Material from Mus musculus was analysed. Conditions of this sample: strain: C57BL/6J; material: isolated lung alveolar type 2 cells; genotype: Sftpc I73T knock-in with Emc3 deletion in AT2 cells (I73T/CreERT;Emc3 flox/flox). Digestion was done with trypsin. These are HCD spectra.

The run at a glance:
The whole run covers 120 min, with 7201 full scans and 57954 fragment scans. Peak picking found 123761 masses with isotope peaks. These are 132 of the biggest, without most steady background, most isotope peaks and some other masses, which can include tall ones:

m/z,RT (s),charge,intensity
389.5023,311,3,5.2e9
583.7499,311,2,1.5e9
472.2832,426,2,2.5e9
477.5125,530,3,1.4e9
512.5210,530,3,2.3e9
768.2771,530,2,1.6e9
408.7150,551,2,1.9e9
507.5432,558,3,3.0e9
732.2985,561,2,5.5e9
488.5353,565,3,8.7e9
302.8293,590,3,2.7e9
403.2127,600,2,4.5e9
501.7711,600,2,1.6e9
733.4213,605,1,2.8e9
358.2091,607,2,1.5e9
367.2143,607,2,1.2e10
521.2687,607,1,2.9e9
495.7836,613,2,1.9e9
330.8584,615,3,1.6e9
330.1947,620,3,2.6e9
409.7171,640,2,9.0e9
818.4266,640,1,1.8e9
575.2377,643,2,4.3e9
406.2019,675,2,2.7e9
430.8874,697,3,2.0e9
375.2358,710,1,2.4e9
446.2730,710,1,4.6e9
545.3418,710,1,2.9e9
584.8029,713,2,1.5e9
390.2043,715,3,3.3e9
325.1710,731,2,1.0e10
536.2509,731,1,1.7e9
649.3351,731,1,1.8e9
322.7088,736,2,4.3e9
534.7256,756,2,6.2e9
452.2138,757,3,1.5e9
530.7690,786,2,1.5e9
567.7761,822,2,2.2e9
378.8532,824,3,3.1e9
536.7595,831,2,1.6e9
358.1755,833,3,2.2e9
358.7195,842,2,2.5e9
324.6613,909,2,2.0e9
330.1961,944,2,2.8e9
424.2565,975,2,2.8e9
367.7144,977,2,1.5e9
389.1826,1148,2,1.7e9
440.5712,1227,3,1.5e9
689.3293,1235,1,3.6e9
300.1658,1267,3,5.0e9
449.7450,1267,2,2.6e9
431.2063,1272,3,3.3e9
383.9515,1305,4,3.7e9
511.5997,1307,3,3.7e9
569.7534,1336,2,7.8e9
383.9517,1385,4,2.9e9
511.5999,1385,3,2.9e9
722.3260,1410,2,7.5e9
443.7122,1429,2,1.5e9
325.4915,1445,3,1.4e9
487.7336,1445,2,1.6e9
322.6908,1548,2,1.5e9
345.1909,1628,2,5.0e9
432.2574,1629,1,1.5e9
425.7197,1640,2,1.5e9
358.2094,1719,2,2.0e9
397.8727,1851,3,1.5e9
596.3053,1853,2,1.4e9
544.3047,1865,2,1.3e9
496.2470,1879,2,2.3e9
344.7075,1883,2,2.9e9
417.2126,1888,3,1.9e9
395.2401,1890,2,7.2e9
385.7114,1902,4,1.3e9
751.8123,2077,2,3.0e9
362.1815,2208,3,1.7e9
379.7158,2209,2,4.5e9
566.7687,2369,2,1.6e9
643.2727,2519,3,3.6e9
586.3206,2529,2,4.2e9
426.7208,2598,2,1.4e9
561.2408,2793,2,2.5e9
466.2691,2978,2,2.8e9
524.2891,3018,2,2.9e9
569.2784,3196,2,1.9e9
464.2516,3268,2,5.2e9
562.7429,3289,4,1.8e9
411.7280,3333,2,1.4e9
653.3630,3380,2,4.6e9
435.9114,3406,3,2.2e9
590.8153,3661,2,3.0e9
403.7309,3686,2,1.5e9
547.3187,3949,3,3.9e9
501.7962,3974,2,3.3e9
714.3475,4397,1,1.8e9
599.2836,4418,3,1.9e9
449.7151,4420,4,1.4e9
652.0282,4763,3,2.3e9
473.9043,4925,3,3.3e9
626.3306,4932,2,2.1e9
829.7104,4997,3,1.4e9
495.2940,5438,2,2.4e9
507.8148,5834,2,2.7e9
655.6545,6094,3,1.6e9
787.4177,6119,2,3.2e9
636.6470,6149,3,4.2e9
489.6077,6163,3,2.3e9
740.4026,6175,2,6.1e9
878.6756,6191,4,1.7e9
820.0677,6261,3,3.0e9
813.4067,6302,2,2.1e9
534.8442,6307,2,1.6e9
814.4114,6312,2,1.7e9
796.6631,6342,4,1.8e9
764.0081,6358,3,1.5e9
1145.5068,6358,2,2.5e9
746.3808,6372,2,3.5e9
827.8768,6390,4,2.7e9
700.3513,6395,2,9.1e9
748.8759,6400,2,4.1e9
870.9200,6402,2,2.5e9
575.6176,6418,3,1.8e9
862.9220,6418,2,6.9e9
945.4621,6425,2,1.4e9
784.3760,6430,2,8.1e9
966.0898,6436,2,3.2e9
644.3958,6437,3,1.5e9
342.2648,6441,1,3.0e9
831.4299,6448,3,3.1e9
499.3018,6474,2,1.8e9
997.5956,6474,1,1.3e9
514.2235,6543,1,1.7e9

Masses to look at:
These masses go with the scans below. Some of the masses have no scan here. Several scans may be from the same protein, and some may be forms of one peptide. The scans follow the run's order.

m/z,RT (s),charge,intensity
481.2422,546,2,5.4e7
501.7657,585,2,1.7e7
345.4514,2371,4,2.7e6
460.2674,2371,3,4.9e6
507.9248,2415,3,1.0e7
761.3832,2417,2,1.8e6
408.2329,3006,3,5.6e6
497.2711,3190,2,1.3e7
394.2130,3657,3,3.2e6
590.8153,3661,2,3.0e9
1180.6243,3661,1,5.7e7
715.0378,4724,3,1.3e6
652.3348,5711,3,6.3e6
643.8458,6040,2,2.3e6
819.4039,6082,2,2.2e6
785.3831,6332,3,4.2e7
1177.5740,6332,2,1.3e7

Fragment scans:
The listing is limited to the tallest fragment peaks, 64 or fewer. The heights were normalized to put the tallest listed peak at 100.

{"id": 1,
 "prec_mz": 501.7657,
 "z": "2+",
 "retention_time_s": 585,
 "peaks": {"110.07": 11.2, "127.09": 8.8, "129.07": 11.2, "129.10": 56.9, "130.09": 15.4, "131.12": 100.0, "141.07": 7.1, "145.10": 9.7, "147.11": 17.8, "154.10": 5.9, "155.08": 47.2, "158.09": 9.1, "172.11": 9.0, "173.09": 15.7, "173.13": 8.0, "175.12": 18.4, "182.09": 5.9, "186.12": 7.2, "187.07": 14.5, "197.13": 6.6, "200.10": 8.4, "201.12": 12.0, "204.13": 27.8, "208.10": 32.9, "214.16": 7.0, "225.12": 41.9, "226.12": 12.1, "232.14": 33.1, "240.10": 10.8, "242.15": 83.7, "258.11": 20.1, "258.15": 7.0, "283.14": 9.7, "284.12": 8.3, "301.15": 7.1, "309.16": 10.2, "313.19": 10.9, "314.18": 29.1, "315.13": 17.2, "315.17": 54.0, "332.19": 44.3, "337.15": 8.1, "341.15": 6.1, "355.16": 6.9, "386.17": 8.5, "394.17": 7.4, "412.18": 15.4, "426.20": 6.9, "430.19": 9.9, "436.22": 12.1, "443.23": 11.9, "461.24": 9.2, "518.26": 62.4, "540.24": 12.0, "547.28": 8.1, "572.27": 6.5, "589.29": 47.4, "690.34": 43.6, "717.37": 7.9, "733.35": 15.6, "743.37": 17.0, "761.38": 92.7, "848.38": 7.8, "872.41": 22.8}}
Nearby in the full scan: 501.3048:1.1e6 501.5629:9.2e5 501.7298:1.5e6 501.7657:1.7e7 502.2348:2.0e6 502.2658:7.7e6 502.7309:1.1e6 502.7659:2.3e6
Fragment ions:
- 147.11: y1+
- 204.13: y2+
- 332.19: y3+
- 461.24: y4+
- 518.26: y5+
- 589.29: y6+
- 690.34: y7+
- 761.38: y8+
- 242.15: b2+
- 313.19: b3+
- 129.10: y1-H2O+
- 130.09: y1-NH3+
- 186.12: y2-H2O+
- 314.18: y3-H2O+
- 315.17: y3-NH3+
- 443.23: y4-H2O+
- 572.27: y6-NH3+
- 743.37: y8-H2O+
- 872.41: y9-NH3+
- 436.22: y9-H2O++
- 225.12: b2-NH3+
- 214.16: a2+
- 129.07: int(AG)
- 145.10: int(AT-CO)
- 155.08: int(AT-H2O)
- 172.11: int(QA-CO)
- 173.09: int(AT)
- 187.07: int(GE)
- 200.10: int(QA)
- 240.10: int(EQ-H2O)
- 258.11: int(EQ)
- 283.14: int(QAT-H2O)
- 301.15: int(QAT)
- 315.13: int(GEQ)
- 386.17: int(AGEQ)
Sequences that fit: {"LQATAGEQGK": "very high, 99%"}
From: Signal transducer and transcription activator 6 (Stat6, P52633)

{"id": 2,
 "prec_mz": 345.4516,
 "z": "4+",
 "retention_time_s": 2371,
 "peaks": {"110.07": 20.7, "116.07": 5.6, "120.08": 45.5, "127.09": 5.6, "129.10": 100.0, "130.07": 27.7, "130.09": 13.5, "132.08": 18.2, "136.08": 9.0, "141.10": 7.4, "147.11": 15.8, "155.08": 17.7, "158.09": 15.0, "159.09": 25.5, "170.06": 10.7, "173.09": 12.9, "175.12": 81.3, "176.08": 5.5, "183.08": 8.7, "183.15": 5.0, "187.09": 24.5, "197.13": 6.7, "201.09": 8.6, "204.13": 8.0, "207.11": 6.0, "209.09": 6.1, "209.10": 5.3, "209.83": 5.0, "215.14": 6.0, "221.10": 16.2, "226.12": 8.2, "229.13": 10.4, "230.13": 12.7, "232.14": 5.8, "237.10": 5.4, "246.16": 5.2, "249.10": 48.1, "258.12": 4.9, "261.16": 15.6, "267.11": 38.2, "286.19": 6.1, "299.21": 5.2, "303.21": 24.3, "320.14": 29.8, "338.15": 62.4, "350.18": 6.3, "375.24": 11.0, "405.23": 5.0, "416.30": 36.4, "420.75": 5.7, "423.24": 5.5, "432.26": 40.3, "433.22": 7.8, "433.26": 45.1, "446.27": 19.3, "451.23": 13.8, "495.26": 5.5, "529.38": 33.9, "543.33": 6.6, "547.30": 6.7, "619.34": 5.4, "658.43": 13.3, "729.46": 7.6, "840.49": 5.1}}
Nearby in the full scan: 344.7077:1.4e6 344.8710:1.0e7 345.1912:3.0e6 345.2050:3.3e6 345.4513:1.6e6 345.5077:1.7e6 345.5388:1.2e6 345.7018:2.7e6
Fragment ions:
- 175.12: y1+
- 303.21: y2+
- 416.30: y3+
- 529.38: y4+
- 658.43: y5+
- 729.46: y6+
- 267.11: b2+
- 338.15: b3+
- 451.23: b4+
- 226.12: b4++
- 158.09: y1-NH3+
- 286.19: y2-NH3+
- 840.49: y7-NH3+
- 420.75: y7-NH3++
- 249.10: b2-H2O+
- 320.14: b3-H2O+
- 433.22: b4-H2O+
- 423.24: a4+
- 173.09: int(AE-CO)
- 183.08: int(AE-H2O)
- 201.09: int(AE)
- 209.10: int(HA)
- 110.07: imm H
Sequences that fit: {"EHALAQAELLKR": "very high, 99%"}
From: Secretory carrier-associated membrane protein 1 (Scamp1, Q8K021)

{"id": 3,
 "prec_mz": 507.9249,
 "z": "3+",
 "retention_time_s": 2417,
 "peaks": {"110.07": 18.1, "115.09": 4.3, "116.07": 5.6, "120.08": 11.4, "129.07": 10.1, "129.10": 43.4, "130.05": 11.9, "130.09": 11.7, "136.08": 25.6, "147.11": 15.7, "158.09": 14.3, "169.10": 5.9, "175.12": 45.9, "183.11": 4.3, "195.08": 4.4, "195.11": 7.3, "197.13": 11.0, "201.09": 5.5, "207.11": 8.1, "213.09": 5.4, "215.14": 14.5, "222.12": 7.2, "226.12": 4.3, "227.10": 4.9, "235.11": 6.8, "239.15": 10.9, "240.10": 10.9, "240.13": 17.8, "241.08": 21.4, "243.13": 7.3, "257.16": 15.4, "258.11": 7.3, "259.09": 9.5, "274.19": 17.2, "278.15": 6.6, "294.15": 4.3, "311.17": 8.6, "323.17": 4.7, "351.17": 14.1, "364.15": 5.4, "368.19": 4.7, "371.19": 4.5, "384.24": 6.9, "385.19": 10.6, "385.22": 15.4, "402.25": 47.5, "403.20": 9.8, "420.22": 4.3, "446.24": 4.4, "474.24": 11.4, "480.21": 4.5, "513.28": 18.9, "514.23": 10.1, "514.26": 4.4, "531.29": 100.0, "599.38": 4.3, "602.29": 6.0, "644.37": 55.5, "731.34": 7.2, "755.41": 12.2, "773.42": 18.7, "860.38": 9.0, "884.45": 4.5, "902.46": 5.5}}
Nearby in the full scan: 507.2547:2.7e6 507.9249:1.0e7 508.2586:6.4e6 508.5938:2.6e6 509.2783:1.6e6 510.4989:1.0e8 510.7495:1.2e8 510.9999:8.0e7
Fragment ions:
- 175.12: y1+
- 274.19: y2+
- 402.25: y3+
- 531.29: y4+
- 644.37: y5+
- 773.42: y6+
- 902.46: y7+
- 257.16: b2+
- 420.22: b3+
- 158.09: y1-NH3+
- 384.24: y3-H2O+
- 385.22: y3-NH3+
- 513.28: y4-H2O+
- 514.26: y4-NH3+
- 755.41: y6-H2O+
- 884.45: y7-H2O+
- 239.15: b2-H2O+
- 240.13: b2-NH3+
- 403.20: b3-NH3+
- 474.24: b4-NH3+
- 602.29: b5-H2O+
- 731.34: b6-H2O+
- 860.38: b7-H2O+
- 201.09: int(AE)
- 207.11: int(YA-CO)
- 215.14: int(EL-CO)
- 235.11: int(YA)
- 240.10: int(EQ-H2O)
- 241.08: int(EE-H2O)
- 243.13: int(EL)
- 258.11: int(EQ)
- 259.09: int(EE)
- 364.15: int(YAE)
- 371.19: int(LEQ)
- 136.08: imm Y
Sequences that fit: {"QKYAEEELEQVR": "very high, 99%"}
From: Stromal interaction molecule 1 (Stim1, P70302)

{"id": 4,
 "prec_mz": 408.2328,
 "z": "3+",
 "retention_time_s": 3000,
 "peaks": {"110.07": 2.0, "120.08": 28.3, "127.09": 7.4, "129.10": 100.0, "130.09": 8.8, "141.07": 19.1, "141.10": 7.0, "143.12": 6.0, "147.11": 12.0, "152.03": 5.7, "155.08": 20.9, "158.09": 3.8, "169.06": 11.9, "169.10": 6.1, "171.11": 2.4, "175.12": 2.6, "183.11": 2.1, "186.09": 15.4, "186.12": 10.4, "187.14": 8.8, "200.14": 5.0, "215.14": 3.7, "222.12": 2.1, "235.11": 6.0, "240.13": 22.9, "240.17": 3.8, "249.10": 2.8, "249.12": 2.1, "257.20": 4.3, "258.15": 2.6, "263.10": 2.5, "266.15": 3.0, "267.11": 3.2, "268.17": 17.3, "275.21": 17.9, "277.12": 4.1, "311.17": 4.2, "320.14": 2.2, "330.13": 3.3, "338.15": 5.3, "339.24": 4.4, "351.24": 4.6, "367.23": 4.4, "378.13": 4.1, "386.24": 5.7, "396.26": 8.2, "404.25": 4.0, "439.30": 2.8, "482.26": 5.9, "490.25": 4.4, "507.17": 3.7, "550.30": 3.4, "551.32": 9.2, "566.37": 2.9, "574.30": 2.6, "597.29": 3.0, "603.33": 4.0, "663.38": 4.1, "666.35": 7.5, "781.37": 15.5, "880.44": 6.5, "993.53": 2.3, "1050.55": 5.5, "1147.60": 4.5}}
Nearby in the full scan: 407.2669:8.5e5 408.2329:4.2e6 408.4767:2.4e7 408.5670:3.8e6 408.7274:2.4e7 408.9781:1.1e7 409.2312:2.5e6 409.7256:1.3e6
Compared with scan 2, the neutral mass is about 156.10 Da lighter. Recurring here: that scan's b2+ and b3+. Moved by the same mass: scan 2's y2+ to 147.11 (y1+ here).
Fragment ions:
- 147.11: y1+
- 187.14: y3++
- 267.11: b2+
- 338.15: b3+
- 129.10: y1-H2O+
- 130.09: y1-NH3+
- 249.10: b2-H2O+
- 320.14: b3-H2O+
- 110.07: imm H
Sequences that fit: {"EHALAQAELLK": "high, 90%"}
From: Secretory carrier-associated membrane protein 1 (Scamp1, Q8K021)

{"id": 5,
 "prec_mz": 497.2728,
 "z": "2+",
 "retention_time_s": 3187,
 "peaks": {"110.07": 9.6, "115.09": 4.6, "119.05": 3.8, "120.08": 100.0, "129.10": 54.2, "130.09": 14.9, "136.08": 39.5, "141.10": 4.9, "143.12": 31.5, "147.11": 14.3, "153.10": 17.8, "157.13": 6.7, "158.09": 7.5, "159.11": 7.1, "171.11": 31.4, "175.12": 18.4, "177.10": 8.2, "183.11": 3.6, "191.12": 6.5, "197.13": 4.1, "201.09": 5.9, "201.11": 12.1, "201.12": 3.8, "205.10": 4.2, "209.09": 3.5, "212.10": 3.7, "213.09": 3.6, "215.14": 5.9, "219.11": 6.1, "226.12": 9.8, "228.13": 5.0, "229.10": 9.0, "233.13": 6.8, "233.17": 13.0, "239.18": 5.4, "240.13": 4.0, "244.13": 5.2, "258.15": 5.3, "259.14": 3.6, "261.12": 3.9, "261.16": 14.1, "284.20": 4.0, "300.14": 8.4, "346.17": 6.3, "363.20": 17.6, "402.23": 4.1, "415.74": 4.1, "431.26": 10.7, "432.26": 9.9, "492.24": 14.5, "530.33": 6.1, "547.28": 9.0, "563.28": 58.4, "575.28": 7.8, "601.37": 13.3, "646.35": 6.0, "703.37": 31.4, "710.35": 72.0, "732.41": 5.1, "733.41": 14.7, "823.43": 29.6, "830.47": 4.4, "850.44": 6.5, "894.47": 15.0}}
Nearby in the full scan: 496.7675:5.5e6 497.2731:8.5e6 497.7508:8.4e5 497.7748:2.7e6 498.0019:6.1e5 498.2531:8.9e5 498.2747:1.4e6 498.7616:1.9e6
Fragment ions:
- 175.12: y1+
- 363.20: y3+
- 492.24: y4+
- 563.28: y5+
- 710.35: y6+
- 823.43: y7+
- 894.47: y8+
- 171.11: b2+
- 284.20: b3+
- 431.26: b4+
- 158.09: y1-NH3+
- 259.14: y2-NH3+
- 346.17: y3-NH3+
- 153.10: b2-H2O+
- 143.12: a2+
- 191.12: int(FA-CO)
- 201.09: int(AE)
- 219.11: int(FA)
- 120.08: imm F
Sequences that fit: {"VAIFAESTR": "very high, 99%"}
From: Cytochrome P450 4B1 (Cyp4b1, Q64462)

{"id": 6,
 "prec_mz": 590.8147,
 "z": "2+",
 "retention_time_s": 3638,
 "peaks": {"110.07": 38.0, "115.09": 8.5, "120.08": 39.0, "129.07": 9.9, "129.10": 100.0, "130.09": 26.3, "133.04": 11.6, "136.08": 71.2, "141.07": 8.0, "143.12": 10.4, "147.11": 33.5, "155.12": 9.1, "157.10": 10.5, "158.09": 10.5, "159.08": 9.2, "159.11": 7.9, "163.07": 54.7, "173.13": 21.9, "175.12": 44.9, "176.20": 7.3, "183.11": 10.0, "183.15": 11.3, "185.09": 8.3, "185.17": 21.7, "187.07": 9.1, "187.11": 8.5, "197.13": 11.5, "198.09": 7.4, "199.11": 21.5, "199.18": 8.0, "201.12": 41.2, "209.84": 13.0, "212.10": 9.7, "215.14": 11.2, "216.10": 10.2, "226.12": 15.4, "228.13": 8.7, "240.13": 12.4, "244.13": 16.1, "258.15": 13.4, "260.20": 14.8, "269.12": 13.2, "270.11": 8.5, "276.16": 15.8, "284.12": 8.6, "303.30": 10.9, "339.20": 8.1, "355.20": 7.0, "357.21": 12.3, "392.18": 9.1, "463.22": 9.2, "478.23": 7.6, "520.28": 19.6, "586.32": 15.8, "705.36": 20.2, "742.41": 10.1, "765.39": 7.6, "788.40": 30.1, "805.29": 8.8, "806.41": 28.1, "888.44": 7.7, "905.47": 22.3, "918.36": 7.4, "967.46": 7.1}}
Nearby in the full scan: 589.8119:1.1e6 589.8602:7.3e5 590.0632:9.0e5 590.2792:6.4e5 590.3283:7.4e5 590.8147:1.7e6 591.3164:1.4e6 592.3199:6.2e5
Fragment ions:
- 163.07: y2+
- 276.16: y3+
- 244.13: b2+
- 357.21: b3+
- 520.28: b4+
- 705.36: b6+
- 806.41: b7+
- 905.47: b8+
- 258.15: y3-H2O+
- 226.12: b2-H2O+
- 339.20: b3-H2O+
- 788.40: b7-H2O+
- 888.44: b8-NH3+
- 392.18: int(DLY)
- 463.22: int(DLYA)
- 136.08: imm Y
Sequences that fit: {"KDLYANTVLSG": "very high, 99%"}
From: Actin, cytoplasmic 2 (Actg1, P63260) (or a close relative)

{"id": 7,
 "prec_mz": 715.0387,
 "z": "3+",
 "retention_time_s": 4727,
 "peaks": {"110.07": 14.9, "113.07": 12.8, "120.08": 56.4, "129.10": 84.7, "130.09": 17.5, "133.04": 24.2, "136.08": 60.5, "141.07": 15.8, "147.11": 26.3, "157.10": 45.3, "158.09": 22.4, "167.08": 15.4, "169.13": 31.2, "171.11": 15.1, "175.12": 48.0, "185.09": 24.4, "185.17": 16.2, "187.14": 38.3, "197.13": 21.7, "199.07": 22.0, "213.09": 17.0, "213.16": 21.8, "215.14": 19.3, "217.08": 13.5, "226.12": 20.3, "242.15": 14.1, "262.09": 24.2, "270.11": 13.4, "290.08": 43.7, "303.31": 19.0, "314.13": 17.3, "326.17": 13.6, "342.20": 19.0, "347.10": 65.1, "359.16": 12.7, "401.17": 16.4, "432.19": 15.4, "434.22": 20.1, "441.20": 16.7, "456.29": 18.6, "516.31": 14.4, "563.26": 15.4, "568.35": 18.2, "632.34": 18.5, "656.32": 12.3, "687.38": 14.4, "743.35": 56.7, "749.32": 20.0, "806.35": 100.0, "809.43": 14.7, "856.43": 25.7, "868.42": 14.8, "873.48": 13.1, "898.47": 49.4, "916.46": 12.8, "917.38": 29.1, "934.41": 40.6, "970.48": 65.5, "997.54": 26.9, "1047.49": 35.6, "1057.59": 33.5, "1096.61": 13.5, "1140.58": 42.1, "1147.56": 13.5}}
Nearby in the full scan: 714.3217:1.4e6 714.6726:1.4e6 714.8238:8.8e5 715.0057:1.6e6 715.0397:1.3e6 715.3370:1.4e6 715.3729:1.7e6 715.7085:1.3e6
Fragment ions:
- 175.12: y1+
- 434.22: y3+
- 563.26: y4+
- 749.32: y6+
- 806.35: y7+
- 934.41: y8+
- 1047.49: y9+
- 898.47: b10+
- 997.54: b11+
- 1096.61: b12+
- 158.09: y1-NH3+
- 917.38: y8-NH3+
- 226.12: b2-NH3+
- 113.07: b2-H2O++
- 809.43: b9-H2O+
Sequences that fit: {"KNGAVQAASAVVLQGGEEMQR": "high, 90%"}
From: Xaa-Pro dipeptidase (Pepd, Q11136)

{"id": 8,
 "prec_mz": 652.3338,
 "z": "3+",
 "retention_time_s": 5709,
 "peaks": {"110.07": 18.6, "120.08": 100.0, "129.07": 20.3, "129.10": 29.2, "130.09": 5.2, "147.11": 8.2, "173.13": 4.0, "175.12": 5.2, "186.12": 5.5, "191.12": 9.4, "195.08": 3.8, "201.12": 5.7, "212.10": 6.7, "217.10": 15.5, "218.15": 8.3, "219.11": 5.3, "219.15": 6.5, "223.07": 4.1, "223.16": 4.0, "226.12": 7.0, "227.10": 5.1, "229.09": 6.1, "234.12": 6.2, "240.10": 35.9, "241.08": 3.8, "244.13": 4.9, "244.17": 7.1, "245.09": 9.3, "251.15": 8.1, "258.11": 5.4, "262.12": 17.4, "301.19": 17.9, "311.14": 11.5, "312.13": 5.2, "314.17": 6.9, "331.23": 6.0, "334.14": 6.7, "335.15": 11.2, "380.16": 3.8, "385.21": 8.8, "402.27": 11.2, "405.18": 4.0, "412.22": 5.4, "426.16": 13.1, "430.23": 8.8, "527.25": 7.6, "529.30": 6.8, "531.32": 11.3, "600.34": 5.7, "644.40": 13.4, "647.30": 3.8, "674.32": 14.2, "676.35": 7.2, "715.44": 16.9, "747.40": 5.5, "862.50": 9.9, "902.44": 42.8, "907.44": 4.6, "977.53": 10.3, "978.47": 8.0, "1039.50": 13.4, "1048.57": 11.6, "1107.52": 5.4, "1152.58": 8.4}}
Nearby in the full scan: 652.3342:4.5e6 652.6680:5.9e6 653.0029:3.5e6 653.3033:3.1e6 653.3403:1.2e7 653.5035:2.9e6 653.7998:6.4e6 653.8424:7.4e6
Fragment ions:
- 175.12: y1+
- 335.15: y2+
- 676.35: y5+
- 902.44: y7+
- 1039.50: y8+
- 1152.58: y9+
- 262.12: b2+
- 245.09: b2-NH3+
- 234.12: a2+
- 110.07: imm H
- 120.08: imm F
Sequences that fit: {"FNVNNTILHPEIVEC(cam)R": "high, 90%"}
From: Xaa-Pro dipeptidase (Pepd, Q11136)

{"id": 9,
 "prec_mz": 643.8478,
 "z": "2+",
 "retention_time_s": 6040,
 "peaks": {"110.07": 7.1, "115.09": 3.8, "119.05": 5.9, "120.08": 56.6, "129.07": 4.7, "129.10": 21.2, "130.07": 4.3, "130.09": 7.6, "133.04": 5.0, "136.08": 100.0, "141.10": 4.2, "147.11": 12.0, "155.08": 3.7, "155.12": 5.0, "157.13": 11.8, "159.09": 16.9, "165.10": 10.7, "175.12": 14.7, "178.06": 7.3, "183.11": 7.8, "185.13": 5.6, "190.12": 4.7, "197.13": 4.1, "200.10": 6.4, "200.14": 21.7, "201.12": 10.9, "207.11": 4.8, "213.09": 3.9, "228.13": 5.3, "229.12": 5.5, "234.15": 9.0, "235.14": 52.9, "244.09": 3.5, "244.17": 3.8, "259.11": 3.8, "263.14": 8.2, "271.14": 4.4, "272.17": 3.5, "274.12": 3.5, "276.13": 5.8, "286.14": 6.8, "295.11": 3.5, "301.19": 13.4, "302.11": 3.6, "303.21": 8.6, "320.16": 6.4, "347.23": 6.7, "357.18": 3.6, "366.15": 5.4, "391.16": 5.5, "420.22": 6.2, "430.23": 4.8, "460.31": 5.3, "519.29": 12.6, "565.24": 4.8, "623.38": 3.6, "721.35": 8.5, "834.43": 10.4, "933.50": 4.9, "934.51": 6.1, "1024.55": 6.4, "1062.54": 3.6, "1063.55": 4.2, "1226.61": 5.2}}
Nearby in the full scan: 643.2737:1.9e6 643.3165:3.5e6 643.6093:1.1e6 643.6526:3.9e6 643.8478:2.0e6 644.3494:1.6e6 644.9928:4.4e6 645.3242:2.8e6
Fragment ions:
- 147.11: y1+
- 234.15: y2+
- 347.23: y3+
- 460.31: y4+
- 623.38: y5+
- 1024.55: y10+
- 263.14: b2+
- 320.16: b3+
- 129.10: y1-H2O+
- 130.09: y1-NH3+
- 235.14: a2+
- 200.10: int(GAA)
- 228.13: int(VGA)
- 271.14: int(GAAA)
- 274.12: int(AAM)
- 366.15: int(AMY)
- 136.08: imm Y
Sequences that fit: {"YVGAAAMYLISK": "very high, 99%"}
From: Prostaglandin E synthase 2 (Ptges2, Q8BWM0)

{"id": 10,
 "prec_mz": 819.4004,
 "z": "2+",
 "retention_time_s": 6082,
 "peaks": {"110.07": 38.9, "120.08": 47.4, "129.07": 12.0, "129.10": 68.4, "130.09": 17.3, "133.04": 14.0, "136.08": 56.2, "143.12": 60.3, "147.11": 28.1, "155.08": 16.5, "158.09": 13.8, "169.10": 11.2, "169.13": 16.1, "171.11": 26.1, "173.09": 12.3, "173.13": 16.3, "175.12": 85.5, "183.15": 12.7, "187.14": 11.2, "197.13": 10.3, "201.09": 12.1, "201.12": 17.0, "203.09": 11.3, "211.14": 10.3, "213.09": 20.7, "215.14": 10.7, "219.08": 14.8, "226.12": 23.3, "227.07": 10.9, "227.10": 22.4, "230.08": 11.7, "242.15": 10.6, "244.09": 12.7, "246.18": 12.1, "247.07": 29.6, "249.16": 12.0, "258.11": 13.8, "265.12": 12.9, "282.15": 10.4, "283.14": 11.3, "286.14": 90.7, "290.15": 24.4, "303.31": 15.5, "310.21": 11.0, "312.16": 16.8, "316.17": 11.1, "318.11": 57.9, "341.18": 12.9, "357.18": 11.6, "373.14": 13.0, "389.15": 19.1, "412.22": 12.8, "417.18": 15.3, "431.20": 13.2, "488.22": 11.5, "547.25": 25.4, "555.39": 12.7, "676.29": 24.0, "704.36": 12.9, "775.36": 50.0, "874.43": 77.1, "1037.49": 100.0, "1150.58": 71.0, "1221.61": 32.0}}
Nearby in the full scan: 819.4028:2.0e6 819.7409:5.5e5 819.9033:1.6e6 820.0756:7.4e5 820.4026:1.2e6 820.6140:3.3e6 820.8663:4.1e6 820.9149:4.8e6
Fragment ions:
- 175.12: y1+
- 290.15: y2+
- 547.25: y4+
- 676.29: y5+
- 775.36: y6+
- 874.43: y7+
- 1037.49: y8+
- 1150.58: y9+
- 1221.61: y10+
- 171.11: b2+
- 286.14: b3+
- 417.18: b4+
- 488.22: b5+
- 158.09: y1-NH3+
- 143.12: a2+
- 203.09: int(MA)
- 219.08: int(DM-CO)
- 247.07: int(DM)
- 258.11: int(EQ)
- 316.17: int(MAL)
- 318.11: int(DMA)
- 357.18: int(VEQ)
- 373.14: int(QED)
- 431.20: int(DMAL)
- 136.08: imm Y
Sequences that fit: {"AVDMALYVVEQEDR": "very high, 99%"}
From: Lysophosphatidic acid phosphatase type 6 (Acp6, Q8BP40)

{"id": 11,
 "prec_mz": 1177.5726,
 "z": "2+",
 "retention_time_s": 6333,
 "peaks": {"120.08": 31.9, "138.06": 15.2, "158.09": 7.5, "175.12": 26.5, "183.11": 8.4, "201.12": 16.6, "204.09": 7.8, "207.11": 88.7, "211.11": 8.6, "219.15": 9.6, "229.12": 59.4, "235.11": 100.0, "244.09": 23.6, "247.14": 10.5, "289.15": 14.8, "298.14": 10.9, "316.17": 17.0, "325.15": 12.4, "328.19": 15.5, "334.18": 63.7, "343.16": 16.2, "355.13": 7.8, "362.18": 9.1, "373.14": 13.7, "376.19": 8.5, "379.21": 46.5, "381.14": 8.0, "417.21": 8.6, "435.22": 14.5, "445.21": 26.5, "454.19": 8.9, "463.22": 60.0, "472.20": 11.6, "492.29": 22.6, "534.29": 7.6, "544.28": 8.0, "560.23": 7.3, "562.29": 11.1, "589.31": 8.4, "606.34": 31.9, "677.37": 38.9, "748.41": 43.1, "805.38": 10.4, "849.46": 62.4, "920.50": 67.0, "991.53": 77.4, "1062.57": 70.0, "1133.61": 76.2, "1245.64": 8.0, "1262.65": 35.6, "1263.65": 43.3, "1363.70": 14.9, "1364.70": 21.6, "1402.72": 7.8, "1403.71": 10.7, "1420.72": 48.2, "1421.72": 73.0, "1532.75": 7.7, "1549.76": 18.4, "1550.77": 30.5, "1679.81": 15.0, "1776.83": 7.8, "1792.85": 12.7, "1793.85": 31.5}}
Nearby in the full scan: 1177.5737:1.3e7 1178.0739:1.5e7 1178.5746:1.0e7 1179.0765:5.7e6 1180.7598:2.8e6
Fragment ions:
- 175.12: y1+
- 379.21: y3+
- 492.29: y4+
- 606.34: y5+
- 677.37: y6+
- 748.41: y7+
- 849.46: y8+
- 920.50: y9+
- 991.53: y10+
- 1062.57: y11+
- 1133.61: y12+
- 1262.65: y13+
- 1363.70: y14+
- 1420.72: y15+
- 1549.76: y16+
- 1792.85: y18+
- 235.11: b2+
- 334.18: b3+
- 463.22: b4+
- 562.29: b5+
- 805.38: b7+
- 158.09: y1-NH3+
- 362.18: y3-NH3+
- 589.31: y5-NH3+
- 1402.72: y15-H2O+
- 1532.75: y16-NH3+
- 316.17: b3-H2O+
- 445.21: b4-H2O+
- 544.28: b5-H2O+
- 207.11: a2+
- 435.22: a4+
- 534.29: a5+
- 201.12: int(VE-CO)
- 211.11: int(VE-H2O)
- 219.15: int(FV-CO)
- 229.12: int(VE)
- 244.09: int(NE)
- 247.14: int(FV)
- 325.15: int(EVN-H2O)
- 328.19: int(VEV)
- 343.16: int(EVN)
- 355.13: int(NEE-H2O)
- 373.14: int(NEE)
- 376.19: int(FVE)
- 472.20: int(EVNE)
- 120.08: imm F
- 1263.65: y13+ isotope
- 1364.70: y14+ isotope
- 1403.71: y15-H2O+ isotope
- 1421.72: y15+ isotope
- 1550.77: y16+ isotope
Sequences that fit: {"SFVEVNEEGTEAAAATAANIGFR": "very high, 99%"}
From: NK13 (Serpinb6b, O08804)

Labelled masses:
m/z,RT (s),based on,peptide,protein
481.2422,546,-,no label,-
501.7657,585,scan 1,LQATAGEQGK,Stat6
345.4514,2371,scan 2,EHALAQAELLKR,Scamp1
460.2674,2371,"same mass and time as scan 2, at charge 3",EHALAQAELLKR,Scamp1
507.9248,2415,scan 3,QKYAEEELEQVR,Stim1
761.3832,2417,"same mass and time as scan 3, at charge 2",QKYAEEELEQVR,Stim1
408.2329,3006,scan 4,EHALAQAELLK,Scamp1
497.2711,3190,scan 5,VAIFAESTR,Cyp4b1
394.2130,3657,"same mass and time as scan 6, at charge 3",KDLYANTVLSG,Actg1 (or a close relative)
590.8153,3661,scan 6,KDLYANTVLSG,Actg1 (or a close relative)
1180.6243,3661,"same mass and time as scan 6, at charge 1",KDLYANTVLSG,Actg1 (or a close relative)
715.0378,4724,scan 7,KNGAVQAASAVVLQGGEEMQR,Pepd
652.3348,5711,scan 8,FNVNNTILHPEIVEC(cam)R,Pepd
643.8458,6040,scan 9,YVGAAAMYLISK,Ptges2
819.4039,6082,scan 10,AVDMALYVVEQEDR,Acp6
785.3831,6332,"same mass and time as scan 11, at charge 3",SFVEVNEEGTEAAAATAANIGFR,Serpinb6b
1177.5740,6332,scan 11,SFVEVNEEGTEAAAATAANIGFR,Serpinb6b

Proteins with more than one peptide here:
- Scans 2 and 4: 2 peptides of Secretory carrier-associated membrane protein 1 (Scamp1, Q8K021). These scans cover residues 79-90 of its 338 residues.
- Scans 7 and 8: 2 peptides of Xaa-Pro dipeptidase (Pepd, Q11136). These scans cover residues 36-56 and 169-184 of its 493 residues.